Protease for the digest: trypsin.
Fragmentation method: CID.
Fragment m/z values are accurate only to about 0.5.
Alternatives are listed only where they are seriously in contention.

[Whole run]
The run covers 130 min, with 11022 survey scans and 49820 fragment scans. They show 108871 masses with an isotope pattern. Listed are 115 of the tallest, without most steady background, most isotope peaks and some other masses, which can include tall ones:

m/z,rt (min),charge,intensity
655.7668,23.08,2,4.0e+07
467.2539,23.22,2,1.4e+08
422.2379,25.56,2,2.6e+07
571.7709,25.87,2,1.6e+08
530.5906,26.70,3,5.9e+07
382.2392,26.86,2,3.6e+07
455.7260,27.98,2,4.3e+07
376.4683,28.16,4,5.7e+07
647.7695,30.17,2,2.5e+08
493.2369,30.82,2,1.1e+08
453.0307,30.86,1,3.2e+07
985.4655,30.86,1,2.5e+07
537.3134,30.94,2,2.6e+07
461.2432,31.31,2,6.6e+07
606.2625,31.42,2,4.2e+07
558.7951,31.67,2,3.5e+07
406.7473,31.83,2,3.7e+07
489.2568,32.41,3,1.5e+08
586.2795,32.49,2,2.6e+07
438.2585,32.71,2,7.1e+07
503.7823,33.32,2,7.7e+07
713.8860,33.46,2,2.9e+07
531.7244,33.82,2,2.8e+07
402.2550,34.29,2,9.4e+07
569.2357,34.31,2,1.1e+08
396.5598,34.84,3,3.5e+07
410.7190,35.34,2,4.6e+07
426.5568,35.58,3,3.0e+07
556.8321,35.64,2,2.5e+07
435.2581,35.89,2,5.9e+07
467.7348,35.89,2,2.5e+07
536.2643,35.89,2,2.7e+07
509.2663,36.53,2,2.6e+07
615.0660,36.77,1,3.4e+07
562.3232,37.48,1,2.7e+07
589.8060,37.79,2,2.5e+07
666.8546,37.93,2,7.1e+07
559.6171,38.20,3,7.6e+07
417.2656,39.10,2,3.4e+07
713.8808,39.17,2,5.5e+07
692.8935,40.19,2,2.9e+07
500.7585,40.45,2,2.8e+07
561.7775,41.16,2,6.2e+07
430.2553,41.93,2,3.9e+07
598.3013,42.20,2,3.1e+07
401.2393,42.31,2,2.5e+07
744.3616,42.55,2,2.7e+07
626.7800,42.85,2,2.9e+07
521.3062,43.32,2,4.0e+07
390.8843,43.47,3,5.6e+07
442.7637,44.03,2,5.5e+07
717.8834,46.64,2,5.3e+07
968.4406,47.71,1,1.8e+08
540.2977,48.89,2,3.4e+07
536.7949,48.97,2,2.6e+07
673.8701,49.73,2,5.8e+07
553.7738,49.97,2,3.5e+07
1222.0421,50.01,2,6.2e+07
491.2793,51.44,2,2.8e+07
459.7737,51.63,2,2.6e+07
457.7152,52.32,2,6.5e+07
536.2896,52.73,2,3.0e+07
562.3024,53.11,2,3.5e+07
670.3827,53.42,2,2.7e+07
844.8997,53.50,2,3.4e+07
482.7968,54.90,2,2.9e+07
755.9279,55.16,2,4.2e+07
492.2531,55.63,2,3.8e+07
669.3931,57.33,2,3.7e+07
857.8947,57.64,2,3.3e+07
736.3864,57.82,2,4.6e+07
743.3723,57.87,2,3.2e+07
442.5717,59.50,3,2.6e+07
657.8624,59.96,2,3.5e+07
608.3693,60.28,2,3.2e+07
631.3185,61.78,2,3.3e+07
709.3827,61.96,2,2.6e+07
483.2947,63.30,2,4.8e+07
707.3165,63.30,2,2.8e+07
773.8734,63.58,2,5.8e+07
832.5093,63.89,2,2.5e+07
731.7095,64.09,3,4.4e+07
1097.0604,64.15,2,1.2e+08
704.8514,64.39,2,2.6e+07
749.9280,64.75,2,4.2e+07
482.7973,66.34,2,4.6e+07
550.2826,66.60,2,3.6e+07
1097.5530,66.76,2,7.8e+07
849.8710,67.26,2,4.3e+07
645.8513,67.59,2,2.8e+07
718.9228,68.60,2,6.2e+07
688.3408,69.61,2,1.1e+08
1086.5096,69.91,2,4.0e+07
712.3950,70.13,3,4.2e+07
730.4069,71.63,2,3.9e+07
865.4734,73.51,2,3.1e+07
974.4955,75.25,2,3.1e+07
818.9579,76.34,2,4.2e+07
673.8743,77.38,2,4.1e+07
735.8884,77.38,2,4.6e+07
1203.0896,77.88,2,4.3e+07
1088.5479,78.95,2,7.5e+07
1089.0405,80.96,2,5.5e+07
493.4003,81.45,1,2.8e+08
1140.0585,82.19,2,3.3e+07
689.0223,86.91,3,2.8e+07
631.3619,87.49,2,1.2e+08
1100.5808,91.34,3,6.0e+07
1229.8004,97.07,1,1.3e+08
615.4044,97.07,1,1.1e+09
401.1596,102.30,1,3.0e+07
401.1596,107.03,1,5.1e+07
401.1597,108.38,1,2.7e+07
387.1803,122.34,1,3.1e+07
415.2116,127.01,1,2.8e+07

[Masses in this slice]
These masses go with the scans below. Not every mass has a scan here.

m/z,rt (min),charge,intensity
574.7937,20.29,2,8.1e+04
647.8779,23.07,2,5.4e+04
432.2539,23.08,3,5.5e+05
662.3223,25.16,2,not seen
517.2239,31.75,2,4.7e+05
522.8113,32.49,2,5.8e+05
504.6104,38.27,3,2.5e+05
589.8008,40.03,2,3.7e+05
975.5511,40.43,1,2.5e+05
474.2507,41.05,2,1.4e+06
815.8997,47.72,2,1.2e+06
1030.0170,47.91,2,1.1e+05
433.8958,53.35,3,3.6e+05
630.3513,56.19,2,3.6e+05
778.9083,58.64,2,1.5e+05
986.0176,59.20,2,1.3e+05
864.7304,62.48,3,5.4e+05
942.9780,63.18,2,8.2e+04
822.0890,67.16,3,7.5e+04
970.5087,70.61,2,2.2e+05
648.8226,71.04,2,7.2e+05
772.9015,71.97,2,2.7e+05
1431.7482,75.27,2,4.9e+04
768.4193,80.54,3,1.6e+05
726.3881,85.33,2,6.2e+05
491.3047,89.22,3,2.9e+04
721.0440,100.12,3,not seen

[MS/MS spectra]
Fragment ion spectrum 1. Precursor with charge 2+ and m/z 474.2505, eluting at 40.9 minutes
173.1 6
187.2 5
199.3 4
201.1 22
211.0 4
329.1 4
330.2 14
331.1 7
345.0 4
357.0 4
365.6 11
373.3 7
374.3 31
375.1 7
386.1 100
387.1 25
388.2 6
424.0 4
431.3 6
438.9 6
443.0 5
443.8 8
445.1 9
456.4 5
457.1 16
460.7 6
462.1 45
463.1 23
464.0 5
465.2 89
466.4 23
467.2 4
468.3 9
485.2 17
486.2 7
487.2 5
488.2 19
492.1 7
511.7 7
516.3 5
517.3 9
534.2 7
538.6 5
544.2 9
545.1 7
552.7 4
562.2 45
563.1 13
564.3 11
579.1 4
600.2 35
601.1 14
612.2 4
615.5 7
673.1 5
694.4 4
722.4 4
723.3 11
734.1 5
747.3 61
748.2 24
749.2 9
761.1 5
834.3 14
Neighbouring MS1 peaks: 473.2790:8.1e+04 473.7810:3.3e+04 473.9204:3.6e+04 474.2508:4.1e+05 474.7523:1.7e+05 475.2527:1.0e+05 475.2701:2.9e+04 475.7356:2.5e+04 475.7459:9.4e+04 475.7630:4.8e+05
Shortlist: {"LSFDVPNR": "98%"}
Fragment annotation:
- a2, 173.1
- b2, 201.1
- y6(2+), 374.3
- y3, 386.1
- y3+i, 387.1
- b4-H2O, 445.1
- p-H2O(2+), 465.2
- y4, 485.2
- y4+i, 486.2
- a5, 534.2
- b5-H2O, 544.2
- b5, 562.2
- b5+i, 563.1
- y5, 600.2
- y5+i, 601.1
- y6, 747.3
- y6+i, 748.2
- y7, 834.3

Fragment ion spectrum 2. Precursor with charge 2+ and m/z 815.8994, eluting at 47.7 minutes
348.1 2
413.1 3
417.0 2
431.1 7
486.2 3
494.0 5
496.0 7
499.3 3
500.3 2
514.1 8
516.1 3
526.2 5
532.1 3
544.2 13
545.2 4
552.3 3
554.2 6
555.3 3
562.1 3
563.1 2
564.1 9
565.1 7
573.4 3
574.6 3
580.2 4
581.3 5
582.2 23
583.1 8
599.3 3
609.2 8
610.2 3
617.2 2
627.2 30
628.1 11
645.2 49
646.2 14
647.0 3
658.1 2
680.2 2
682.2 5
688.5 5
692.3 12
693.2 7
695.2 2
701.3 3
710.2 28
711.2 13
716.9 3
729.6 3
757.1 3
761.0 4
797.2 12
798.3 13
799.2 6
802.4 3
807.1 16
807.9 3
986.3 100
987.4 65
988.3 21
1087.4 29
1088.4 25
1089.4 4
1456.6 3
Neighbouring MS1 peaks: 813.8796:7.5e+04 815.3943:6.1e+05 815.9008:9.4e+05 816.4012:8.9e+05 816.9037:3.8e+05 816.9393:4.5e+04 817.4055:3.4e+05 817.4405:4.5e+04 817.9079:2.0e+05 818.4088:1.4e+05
Shortlist: {"SDLDLTPSNDGEVIR": "99%"}
Fragment annotation:
- b4-H2O, 413.1
- b4, 431.1
- b5-H2O, 526.2
- b5, 544.2
- b5+i, 545.2
- a6, 617.2
- b6-H2O, 627.2
- b6-H2O+i, 628.1
- b6, 645.2
- b6+i, 646.2
- y7, 802.4
- p-H2O(2+), 807.1
- y9, 986.3
- y9+i, 987.4
- y10, 1087.4
- y10+i, 1088.4
- b14, 1456.6

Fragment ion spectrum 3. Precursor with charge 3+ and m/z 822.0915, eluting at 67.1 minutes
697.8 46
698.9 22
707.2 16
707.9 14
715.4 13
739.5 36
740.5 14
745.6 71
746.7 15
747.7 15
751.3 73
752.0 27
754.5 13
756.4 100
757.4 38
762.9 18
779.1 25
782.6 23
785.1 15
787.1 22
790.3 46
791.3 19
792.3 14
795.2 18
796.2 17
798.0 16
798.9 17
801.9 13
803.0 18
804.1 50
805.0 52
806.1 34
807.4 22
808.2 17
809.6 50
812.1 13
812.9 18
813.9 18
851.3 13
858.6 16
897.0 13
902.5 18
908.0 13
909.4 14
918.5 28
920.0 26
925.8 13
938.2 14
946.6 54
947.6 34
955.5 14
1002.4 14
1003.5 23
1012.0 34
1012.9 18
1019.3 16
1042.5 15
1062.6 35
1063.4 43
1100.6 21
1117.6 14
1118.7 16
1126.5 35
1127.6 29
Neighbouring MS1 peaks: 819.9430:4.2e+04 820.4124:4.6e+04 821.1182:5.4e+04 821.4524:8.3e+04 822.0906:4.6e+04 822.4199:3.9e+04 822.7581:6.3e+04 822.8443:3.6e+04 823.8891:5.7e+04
Shortlist: {"LVQTMDYSVIVFDTAPTGHTLR": "50%"}
Fragment annotation:
- b13(2+), 756.4
- y15(2+) or b14(2+), 807.4
- b7, 851.3
- y17(2+), 946.6
- y18(2+), 1012.0
- y19(2+), 1062.6
- y20(2+), 1126.5

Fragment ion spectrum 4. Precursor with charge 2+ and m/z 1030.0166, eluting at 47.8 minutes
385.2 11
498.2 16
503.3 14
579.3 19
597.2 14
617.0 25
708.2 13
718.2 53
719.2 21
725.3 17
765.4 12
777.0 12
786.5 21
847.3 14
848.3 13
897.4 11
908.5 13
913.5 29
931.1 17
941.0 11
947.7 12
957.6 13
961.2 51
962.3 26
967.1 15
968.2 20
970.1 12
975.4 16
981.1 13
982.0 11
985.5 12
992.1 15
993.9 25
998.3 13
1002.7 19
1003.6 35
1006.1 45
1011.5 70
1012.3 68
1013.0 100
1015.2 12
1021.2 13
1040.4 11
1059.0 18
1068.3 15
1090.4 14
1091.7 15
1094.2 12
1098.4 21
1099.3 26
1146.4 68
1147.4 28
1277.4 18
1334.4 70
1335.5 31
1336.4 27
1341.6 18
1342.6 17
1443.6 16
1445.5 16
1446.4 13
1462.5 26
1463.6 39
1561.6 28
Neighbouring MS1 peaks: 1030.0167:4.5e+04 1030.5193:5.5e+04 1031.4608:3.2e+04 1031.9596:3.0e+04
Shortlist: {"ILTAVVQGMNANETNNDVR": "99%"}
Fragment annotation:
- b5, 498.2
- b6, 597.2
- b7-NH3, 708.2
- y6, 718.2
- y6+i, 719.2
- b7, 725.3
- b8-NH3, 765.4
- y7, 847.3
- b9, 913.5
- y8, 961.2
- y8+i, 962.3
- y9-NH3, 1015.2
- b11, 1098.4
- y10, 1146.4
- y10+i, 1147.4
- y11, 1277.4
- y12, 1334.4
- y12+i, 1335.5
- b13, 1341.6
- b13+i, 1342.6
- y13, 1462.5
- y14, 1561.6

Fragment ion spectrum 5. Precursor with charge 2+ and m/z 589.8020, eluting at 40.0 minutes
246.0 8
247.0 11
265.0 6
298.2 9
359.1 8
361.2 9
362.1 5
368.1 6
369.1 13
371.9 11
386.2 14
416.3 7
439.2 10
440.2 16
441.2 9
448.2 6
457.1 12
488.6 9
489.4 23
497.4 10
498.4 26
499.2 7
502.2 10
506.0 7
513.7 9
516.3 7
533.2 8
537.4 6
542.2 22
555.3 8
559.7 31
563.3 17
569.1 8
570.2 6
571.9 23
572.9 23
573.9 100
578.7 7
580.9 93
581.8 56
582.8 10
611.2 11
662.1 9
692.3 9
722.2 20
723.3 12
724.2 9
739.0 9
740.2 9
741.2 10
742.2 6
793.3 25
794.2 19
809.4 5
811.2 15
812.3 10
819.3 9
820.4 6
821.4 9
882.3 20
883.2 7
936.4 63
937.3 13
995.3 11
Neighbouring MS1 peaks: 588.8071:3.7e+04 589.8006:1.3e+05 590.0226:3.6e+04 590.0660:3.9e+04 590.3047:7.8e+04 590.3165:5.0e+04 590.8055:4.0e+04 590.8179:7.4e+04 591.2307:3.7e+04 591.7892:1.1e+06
Shortlist: {"ANTVAPWYTR": "90%"}
Fragment annotation:
- b4-H2O, 368.1
- b4-NH3, 369.1
- b4, 386.2
- y3, 439.2
- b5-NH3, 440.2
- b5, 457.1
- y8(2+), 497.4
- p-H2O(2+), 580.9
- y5 or b7-H2O, 722.2
- b7, 740.2
- y6, 793.3

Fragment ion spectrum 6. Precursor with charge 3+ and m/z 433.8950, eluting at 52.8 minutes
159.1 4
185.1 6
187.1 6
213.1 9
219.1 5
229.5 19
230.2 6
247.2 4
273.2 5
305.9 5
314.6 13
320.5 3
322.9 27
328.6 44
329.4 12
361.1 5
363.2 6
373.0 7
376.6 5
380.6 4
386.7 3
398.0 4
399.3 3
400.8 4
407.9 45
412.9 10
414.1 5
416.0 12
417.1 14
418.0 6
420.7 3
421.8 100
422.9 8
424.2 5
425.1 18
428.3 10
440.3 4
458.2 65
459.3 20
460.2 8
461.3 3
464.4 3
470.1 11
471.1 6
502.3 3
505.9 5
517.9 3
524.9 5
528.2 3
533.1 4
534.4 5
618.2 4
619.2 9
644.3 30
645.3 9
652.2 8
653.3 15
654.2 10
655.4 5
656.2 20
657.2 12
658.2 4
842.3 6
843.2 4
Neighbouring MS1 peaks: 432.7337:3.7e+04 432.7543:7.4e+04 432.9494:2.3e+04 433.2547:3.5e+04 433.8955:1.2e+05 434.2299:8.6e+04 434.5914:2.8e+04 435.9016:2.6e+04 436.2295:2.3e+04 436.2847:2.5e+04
Shortlist: {"KDEPWWPTLK": "98%"}
Fragment annotation:
- W immonium, 159.1
- y4(2+), 229.5
- y5(2+), 322.9
- b5(2+), 328.6
- y3, 361.1
- b3, 373.0
- b6-H2O(2+), 412.9
- y6(2+), 416.0
- b6(2+), 421.8
- y4, 458.2
- y4+i, 459.3
- b4 or b7(2+), 470.1
- y5, 644.3
- y5+i, 645.3
- b5, 656.2
- b6, 842.3
- b6+i, 843.2

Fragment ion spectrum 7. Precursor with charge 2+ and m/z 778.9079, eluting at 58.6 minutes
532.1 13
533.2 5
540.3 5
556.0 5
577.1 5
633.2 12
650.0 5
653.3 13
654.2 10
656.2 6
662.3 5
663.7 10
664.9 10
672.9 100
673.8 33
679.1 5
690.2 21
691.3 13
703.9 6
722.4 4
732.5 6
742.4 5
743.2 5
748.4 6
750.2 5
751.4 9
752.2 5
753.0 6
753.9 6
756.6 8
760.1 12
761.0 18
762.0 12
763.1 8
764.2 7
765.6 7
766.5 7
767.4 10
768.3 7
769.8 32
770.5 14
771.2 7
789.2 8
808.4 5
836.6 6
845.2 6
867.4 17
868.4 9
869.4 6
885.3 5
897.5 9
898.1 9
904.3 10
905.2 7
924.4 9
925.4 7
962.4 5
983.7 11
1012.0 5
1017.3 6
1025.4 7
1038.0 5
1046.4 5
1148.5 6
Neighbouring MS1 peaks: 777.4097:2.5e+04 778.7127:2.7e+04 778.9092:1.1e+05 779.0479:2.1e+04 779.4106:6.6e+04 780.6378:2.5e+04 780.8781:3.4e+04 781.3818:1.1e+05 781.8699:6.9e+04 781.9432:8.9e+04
Shortlist: {"VLPVMLDVGTN(deam)NQR": "35%", "VLPVMLDVGTNN(deam)QR": "30%", "VLPVMLDVGTNNQ(deam)R": "30%"}
Too few site-determining ions to place the modification firmly.
Fragment annotation (best match):
- y4, 532.1
- y4+i, 533.2
- b5, 540.3
- y5, 633.2
- b6, 653.3
- y12(2+), 672.9
- y6, 690.2
- b7, 768.3
- p-H2O(2+), 769.8
- y7-H2O, 771.2
- y7, 789.2
- b8, 867.4
- b8+i, 868.4
- y8, 904.3
- y8+i, 905.2
- b9, 924.4
- b9+i, 925.4
- y9, 1017.3
- b10, 1025.4

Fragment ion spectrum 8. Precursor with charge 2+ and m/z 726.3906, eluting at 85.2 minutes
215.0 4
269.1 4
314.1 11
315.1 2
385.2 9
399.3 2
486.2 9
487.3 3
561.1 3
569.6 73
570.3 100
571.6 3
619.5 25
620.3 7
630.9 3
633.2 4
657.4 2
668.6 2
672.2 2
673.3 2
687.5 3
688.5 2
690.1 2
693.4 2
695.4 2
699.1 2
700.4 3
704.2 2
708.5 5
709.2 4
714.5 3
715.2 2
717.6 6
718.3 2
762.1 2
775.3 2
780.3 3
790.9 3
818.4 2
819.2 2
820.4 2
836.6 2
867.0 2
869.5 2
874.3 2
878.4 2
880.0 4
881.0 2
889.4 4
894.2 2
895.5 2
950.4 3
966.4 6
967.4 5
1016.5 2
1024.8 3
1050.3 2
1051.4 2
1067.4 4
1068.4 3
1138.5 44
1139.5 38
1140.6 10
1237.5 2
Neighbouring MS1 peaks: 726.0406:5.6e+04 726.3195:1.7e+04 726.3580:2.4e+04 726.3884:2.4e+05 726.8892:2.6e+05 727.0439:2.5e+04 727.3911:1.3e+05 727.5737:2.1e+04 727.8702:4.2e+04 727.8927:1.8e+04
Shortlist: {"DVVPFNFFTPLR": "99%"}
Fragment annotation:
- b2, 215.0
- b3, 314.1
- y3, 385.2
- y4, 486.2
- y4+i, 487.3
- y9(2+), 569.6
- y10(2+), 619.5
- y5, 633.2
- b6, 672.2
- y6, 780.3
- b7, 819.2
- b8, 966.4
- b9, 1067.4
- b9+i, 1068.4
- y9, 1138.5
- y9+i, 1139.5

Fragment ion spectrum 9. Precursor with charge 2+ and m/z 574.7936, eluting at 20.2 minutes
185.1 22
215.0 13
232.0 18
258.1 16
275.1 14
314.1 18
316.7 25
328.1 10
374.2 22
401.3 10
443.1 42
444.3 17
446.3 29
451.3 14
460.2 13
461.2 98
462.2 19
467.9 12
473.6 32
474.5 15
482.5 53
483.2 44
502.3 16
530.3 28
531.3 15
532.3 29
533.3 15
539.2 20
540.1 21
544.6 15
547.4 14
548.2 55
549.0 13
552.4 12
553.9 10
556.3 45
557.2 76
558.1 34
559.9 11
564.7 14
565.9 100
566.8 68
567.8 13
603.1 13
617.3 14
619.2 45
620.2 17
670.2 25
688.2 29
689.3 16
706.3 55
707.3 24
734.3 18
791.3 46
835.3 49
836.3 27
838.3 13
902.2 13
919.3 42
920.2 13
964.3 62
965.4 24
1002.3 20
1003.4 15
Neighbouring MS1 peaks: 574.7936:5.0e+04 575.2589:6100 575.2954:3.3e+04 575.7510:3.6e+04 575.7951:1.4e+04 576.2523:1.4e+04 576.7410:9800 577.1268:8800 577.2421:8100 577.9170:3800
Shortlist: {"ALEESSASVQK": "99%"}
Fragment annotation:
- b2, 185.1
- y2-NH3, 258.1
- y2, 275.1
- b3, 314.1
- y3, 374.2
- b4, 443.1
- y4, 461.2
- y4+i, 462.2
- b5 or y10-H2O(2+), 530.3
- y5, 532.3
- y10(2+), 539.2
- p-H2O(2+), 565.9
- b6, 617.3
- y6, 619.2
- y6+i, 620.2
- b7-H2O, 670.2
- b7, 688.2
- y7, 706.3
- y7+i, 707.3
- y8, 835.3
- y8+i, 836.3
- y9, 964.3
- y9+i, 965.4
- b10, 1002.3
- b10+i, 1003.4

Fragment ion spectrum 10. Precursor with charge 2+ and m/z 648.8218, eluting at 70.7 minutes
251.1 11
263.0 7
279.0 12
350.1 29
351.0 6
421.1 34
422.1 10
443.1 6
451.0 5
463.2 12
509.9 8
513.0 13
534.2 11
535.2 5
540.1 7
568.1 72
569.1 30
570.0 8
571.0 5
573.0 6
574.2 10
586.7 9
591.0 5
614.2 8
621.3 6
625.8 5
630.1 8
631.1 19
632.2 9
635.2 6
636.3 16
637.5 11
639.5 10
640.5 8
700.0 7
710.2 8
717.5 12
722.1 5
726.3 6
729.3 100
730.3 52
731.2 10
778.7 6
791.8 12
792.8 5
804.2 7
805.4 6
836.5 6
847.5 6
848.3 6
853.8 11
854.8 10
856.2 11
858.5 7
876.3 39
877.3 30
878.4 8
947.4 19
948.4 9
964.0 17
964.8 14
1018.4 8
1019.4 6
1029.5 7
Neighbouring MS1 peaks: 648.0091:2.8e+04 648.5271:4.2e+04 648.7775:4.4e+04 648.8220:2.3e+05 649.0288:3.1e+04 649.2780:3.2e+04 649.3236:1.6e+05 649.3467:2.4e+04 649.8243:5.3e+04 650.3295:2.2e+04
Shortlist: {"DYAAFPASWLR": "99%"}
Fragment annotation:
- a2, 251.1
- b2, 279.0
- b3, 350.1
- b3+i, 351.0
- b4, 421.1
- b4+i, 422.1
- y9(2+), 509.9
- b5, 568.1
- b5+i, 569.1
- y6, 729.3
- y6+i, 730.3
- y7, 876.3
- y8, 947.4
- y8+i, 948.4
- y9, 1018.4
- y9+i, 1019.4

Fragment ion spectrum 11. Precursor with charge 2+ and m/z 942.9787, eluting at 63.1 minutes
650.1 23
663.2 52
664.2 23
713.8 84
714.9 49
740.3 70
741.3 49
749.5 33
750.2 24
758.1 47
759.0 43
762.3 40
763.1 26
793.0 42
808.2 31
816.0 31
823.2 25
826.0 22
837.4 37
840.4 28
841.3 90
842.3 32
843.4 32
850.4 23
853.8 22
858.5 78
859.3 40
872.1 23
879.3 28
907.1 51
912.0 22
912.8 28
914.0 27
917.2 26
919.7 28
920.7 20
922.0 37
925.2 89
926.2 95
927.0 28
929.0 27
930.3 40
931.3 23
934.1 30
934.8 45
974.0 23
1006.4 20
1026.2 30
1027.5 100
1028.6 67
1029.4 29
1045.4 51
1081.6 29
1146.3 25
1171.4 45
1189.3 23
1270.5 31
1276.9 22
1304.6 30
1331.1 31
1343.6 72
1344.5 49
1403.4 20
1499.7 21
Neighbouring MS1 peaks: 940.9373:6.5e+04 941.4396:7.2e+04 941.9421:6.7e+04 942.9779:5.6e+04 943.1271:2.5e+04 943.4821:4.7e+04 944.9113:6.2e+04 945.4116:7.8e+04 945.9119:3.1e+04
Shortlist: {"EQEPQFVWTPTPLNAK": "90%"}
Fragment annotation:
- y7, 740.3
- b7-H2O, 840.4
- y8, 841.3
- y8+i, 842.3
- b7, 858.5
- p-H2O(2+), 934.1
- y9, 1027.5
- y9+i, 1028.6
- b11, 1343.6
- b11+i, 1344.5

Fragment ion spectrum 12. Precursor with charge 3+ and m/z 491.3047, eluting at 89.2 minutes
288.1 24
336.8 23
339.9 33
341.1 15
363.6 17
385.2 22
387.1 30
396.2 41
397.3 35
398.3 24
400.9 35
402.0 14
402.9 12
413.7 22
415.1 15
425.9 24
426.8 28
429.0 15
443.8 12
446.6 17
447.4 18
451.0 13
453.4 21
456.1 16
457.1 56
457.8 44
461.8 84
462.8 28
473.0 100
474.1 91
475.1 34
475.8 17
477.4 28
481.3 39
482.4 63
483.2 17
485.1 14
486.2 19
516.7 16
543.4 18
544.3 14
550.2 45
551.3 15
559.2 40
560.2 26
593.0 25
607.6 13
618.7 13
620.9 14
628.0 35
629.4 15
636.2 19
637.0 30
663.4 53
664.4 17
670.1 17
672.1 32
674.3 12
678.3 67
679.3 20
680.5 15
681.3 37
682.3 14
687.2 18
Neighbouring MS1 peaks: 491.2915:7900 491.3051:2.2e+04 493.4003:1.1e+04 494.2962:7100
Shortlist: {"VNLLAGLIGAYVIR": "99%"}
Fragment annotation:
- y2, 288.1
- b7(2+), 341.1
- y3, 387.1
- y7(2+), 396.2
- b10(2+), 461.8
- y9(2+), 481.3
- b11(2+), 543.4
- y4, 550.2
- y4+i, 551.3
- b12(2+), 593.0
- y6, 678.3
- y6+i, 679.3
- b7, 681.3
- b7+i, 682.3

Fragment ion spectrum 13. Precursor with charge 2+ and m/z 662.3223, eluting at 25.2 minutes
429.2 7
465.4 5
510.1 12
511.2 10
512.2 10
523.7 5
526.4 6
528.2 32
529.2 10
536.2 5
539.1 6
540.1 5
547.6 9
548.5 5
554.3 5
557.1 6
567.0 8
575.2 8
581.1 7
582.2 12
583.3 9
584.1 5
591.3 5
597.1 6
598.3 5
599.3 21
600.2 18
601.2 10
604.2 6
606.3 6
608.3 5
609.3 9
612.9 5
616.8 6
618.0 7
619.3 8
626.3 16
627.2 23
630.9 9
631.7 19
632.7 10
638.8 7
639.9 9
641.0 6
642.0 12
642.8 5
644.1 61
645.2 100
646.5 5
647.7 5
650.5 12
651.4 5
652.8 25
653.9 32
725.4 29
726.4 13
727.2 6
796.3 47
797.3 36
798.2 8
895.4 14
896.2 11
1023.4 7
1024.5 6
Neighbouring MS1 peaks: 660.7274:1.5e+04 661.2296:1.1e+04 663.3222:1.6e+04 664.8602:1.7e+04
Shortlist: {"SAAAQVAPYC(cam)ASK": "99%"}
Fragment annotation:
- b5, 429.2
- b6, 528.2
- b6+i, 529.2
- b7-NH3, 582.2
- b7, 599.3
- y6, 725.4
- y6+i, 726.4
- y7, 796.3
- y8, 895.4
- y9, 1023.4

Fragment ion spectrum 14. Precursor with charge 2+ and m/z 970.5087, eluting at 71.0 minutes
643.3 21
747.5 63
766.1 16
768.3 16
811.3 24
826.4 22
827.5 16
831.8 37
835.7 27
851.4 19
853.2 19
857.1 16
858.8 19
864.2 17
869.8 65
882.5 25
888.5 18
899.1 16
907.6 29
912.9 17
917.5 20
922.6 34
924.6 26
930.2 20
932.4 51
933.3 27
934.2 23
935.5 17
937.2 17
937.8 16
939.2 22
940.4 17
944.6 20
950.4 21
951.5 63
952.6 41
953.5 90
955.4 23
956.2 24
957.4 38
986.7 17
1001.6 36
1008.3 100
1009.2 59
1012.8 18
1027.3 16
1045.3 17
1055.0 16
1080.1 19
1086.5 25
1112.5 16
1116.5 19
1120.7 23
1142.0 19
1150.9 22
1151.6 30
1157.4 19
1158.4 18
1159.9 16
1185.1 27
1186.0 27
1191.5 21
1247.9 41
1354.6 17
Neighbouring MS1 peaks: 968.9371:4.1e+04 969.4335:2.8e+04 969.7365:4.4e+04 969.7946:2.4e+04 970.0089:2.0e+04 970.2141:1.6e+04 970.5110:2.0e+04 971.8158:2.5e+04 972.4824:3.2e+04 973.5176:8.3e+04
Shortlist: unknown

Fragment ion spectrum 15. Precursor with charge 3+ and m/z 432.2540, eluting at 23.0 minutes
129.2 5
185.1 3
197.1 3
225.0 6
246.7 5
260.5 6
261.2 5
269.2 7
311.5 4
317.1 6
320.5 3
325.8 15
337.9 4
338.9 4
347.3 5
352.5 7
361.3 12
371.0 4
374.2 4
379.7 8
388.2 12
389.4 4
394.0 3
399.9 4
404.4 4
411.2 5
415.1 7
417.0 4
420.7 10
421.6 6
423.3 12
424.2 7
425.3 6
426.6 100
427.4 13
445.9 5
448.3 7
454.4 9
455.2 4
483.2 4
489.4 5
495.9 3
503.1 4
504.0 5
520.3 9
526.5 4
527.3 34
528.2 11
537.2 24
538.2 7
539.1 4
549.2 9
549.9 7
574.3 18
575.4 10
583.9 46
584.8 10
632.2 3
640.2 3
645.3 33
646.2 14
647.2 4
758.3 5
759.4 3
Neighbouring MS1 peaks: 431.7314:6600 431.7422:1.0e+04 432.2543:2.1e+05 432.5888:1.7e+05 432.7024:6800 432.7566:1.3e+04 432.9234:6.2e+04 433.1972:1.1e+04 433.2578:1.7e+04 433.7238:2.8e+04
Shortlist: {"KISAHIAADVAAK": "98%"}
Fragment annotation:
- b6(2+), 325.8
- b7(2+), 361.3
- y8(2+), 379.7
- y4, 388.2
- y4+i, 389.4
- p-H2O(3+), 426.6
- y9(2+), 448.3
- b9(2+), 454.4
- y5, 503.1
- b5-NH3, 520.3
- y11(2+), 527.3
- b5, 537.2
- b5+i, 538.2
- y6, 574.3
- y12(2+), 583.9
- y7, 645.3
- y7+i, 646.2
- y8, 758.3

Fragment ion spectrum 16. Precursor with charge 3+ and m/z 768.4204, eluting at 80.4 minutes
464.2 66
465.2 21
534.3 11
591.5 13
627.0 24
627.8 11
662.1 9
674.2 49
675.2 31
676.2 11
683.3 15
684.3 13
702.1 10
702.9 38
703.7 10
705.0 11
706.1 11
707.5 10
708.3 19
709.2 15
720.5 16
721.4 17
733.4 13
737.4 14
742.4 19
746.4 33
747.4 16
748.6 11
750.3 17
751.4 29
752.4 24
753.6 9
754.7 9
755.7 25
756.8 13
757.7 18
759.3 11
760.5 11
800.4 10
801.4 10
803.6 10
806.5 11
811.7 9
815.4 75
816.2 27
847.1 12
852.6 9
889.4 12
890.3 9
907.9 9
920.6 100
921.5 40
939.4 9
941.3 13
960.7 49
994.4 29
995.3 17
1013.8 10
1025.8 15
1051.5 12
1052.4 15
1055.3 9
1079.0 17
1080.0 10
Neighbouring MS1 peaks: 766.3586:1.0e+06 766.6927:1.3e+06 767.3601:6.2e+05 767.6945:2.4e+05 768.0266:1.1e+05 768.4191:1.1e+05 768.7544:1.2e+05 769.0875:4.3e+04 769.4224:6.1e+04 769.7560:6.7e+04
Shortlist: {"KWVGGEVIQALAYDVPIPGYK": "90%"}
Fragment annotation:
- y4, 464.2
- y4+i, 465.2
- b11(2+), 591.5
- b12(2+), 627.0
- y6, 674.2
- b13(2+), 708.3
- b15(2+), 815.4
- b17(2+), 920.6
- y9, 1051.5
- b20(2+) or y20-H2O(2+), 1079.0

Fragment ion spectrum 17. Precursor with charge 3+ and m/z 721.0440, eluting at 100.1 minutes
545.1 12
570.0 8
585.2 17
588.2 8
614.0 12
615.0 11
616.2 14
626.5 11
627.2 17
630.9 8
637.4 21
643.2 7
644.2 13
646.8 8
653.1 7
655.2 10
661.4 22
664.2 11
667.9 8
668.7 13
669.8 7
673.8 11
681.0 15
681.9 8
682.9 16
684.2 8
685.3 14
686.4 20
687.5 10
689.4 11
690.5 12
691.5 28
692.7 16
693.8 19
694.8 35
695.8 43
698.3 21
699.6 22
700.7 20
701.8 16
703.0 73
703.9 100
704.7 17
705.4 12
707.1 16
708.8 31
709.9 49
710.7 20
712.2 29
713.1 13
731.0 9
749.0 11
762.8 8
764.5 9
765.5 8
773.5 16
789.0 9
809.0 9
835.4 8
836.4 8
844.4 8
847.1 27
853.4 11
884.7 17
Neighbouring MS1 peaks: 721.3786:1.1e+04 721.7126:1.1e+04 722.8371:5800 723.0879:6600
Shortlist: {"ELLTQLEDTINQFAGEALR": "35%"}
Fragment annotation:
- y12(2+), 667.9
- b6, 698.3
- b13(2+), 773.5
- y14(2+), 789.0
- b14(2+), 809.0

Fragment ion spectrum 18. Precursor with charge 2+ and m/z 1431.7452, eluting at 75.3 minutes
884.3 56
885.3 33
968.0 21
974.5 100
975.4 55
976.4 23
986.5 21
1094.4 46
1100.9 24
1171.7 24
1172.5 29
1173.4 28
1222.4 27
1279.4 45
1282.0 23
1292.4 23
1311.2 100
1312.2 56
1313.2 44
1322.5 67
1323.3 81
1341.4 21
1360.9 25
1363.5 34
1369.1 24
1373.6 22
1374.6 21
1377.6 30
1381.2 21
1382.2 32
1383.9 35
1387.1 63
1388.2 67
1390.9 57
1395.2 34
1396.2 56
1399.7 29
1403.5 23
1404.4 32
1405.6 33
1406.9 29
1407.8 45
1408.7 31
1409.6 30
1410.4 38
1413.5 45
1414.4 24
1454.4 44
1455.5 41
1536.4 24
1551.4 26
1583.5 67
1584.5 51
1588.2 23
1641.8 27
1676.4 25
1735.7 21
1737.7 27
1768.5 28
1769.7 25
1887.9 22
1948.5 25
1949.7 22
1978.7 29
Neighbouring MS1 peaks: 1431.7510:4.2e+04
Shortlist: {"MSHISTGGGASLELLEGKPLPGVLALDEA": "90%"}
Fragment annotation:
- y9, 884.3
- y9+i, 885.3
- y11, 1094.4
- y12, 1222.4
- y13, 1279.4
- y27(2+) or b27(2+), 1322.5
- b14, 1341.4
- b28(2+), 1387.1
- b15, 1454.4
- b15+i, 1455.5
- b16, 1583.5
- b16+i, 1584.5
- b20, 1978.7

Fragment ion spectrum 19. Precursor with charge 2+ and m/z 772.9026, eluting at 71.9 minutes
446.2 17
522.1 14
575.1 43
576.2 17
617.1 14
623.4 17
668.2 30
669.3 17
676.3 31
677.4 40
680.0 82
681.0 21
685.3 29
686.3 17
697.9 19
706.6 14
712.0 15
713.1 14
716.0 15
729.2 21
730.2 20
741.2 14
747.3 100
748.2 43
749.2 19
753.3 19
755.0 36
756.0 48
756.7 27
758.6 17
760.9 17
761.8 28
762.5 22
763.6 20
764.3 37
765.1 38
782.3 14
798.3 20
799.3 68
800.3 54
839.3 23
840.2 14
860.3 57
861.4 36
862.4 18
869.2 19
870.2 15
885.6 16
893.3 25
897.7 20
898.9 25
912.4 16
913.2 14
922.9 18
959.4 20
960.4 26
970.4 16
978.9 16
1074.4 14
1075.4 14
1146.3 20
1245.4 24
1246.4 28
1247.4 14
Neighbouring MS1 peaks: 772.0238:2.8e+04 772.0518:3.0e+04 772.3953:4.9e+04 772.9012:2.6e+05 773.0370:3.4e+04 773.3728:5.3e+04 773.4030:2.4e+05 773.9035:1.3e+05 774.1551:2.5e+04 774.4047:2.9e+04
Shortlist: {"DALGNDVIATEWLK": "99%"}
Fragment annotation:
- y3, 446.2
- y4, 575.1
- y4+i, 576.2
- y11(2+), 623.4
- b7-NH3, 668.2
- y5, 676.3
- y12(2+), 680.0
- b7, 685.3
- b7+i, 686.3
- y6, 747.3
- y6+i, 748.2
- p-H2O(2+), 764.3
- b8, 798.3
- y7, 860.3
- y7+i, 861.4
- y8, 959.4
- b10, 970.4
- y9, 1074.4
- y11, 1245.4

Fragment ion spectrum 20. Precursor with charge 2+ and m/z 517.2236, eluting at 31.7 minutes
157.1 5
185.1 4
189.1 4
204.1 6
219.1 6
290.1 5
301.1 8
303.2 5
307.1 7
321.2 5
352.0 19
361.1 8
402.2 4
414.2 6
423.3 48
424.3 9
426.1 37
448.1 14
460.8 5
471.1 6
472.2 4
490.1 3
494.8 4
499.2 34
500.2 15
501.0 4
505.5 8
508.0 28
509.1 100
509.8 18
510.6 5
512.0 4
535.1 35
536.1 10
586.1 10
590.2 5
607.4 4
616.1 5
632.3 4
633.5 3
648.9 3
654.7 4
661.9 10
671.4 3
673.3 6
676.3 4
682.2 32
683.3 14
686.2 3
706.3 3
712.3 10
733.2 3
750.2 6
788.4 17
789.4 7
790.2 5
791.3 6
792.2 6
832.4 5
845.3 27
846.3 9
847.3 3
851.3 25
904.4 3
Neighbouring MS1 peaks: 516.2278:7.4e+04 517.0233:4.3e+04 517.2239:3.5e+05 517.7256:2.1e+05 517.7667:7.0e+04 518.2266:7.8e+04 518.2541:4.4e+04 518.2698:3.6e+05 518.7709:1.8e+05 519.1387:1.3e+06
Shortlist: {"GMYFSSADR": "99%"}
Fragment annotation:
- y1-H2O, 157.1
- b2, 189.1
- y2, 290.1
- b3, 352.0
- y3, 361.1
- y7(2+), 423.3
- y4, 448.1
- b4, 499.2
- b4+i, 500.2
- p-H2O(2+), 508.0
- p-NH3(2+), 509.1
- y5, 535.1
- y5+i, 536.1
- b5, 586.1
- b6, 673.3
- y6, 682.2
- y6+i, 683.3
- y7, 845.3
- y7+i, 846.3

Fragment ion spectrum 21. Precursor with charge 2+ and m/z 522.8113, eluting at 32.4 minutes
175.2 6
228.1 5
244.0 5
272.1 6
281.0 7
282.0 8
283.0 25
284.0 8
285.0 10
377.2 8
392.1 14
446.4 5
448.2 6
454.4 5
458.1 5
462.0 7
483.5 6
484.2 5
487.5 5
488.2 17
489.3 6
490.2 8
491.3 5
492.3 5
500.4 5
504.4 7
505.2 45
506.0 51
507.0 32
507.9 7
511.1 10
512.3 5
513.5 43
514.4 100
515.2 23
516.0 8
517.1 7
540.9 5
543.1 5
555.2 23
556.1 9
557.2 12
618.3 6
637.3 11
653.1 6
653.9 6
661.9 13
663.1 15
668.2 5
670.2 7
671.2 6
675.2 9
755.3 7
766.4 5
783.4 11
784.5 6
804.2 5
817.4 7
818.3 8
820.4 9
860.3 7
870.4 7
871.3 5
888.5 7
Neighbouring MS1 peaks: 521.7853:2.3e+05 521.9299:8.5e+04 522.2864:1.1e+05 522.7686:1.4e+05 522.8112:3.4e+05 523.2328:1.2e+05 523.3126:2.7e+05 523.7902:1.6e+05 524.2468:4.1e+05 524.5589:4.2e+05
Shortlist: none found

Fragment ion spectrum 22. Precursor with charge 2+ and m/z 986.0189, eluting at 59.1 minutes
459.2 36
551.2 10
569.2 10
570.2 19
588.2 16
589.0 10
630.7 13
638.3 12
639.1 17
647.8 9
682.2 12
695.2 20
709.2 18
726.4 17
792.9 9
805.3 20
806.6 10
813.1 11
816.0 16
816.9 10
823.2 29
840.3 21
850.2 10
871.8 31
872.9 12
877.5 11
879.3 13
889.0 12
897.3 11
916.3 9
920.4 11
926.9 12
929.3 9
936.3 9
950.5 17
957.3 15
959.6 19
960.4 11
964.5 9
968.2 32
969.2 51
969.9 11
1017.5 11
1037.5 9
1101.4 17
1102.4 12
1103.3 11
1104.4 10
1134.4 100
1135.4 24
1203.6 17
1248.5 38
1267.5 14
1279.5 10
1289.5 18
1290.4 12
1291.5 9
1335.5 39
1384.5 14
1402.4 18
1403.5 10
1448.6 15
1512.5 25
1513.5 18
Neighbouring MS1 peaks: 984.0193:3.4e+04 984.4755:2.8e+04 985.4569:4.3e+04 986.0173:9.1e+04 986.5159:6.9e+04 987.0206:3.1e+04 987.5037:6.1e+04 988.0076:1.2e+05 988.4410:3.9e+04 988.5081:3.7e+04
Shortlist: {"TPTIGVLSTGDELVEPNTK": "90%"}
Fragment annotation:
- y4, 459.2
- b6-H2O or y10(2+), 551.2
- b6, 569.2
- y5-H2O, 570.2
- y5, 588.2
- b7, 682.2
- y8, 929.3
- y10, 1101.4
- y10+i, 1102.4
- y12, 1289.5
- y12+i, 1290.4
- y13, 1402.4
- y13+i, 1403.5
- b15, 1512.5
- b15+i, 1513.5

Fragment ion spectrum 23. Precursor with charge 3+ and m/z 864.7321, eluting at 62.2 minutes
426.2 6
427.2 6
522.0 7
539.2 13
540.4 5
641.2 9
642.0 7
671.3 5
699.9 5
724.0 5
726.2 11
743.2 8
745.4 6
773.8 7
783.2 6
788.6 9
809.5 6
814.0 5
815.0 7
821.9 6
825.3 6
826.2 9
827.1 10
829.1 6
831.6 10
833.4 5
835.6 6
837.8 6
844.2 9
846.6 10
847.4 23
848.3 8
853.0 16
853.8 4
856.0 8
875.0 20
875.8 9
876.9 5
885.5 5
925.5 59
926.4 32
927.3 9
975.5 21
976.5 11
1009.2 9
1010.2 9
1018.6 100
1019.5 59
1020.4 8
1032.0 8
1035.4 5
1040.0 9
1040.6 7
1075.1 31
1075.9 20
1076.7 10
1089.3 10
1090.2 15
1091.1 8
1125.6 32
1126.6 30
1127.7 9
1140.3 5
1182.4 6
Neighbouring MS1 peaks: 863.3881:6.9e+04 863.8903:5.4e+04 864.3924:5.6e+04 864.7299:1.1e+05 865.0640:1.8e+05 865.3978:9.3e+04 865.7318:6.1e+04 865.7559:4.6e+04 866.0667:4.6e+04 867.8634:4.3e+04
Shortlist: {"DNLTLWTSDMQDDGADEIKEAPK": "90%"}
Fragment annotation:
- b5-H2O, 539.2
- b6, 743.2
- y14(2+), 773.8
- y15(2+), 831.6
- y16(2+), 875.0
- y17(2+), 925.5
- y18(2+), 1018.6
- y10-NH3, 1040.6
- y19(2+) or b19(2+), 1075.1
- y20(2+), 1125.6

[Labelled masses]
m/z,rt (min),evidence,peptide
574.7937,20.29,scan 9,ALEESSASVQK
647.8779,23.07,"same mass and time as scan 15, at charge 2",KISAHIAADVAAK
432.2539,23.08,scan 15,KISAHIAADVAAK
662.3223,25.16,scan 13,SAAAQVAPYC(cam)ASK
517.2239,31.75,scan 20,GMYFSSADR
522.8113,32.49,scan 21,unlabelled
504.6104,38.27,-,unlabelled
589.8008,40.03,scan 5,ANTVAPWYTR
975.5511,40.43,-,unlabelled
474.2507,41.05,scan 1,LSFDVPNR
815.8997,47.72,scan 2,SDLDLTPSNDGEVIR
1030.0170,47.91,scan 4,ILTAVVQGMNANETNNDVR
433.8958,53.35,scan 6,KDEPWWPTLK
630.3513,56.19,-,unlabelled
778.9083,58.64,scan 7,VLPVMLDVGTN(deam)NQR (site uncertain)
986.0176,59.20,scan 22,TPTIGVLSTGDELVEPNTK
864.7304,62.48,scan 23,DNLTLWTSDMQDDGADEIKEAPK
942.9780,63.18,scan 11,EQEPQFVWTPTPLNAK
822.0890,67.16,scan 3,LVQTMDYSVIVFDTAPTGHTLR (uncertain)
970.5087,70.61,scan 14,unlabelled
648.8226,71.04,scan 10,DYAAFPASWLR
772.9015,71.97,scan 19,DALGNDVIATEWLK
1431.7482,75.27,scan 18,MSHISTGGGASLELLEGKPLPGVLALDEA
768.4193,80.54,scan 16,KWVGGEVIQALAYDVPIPGYK
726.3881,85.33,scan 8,DVVPFNFFTPLR
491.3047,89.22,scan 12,VNLLAGLIGAYVIR
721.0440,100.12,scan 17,ELLTQLEDTINQFAGEALR (only a guess)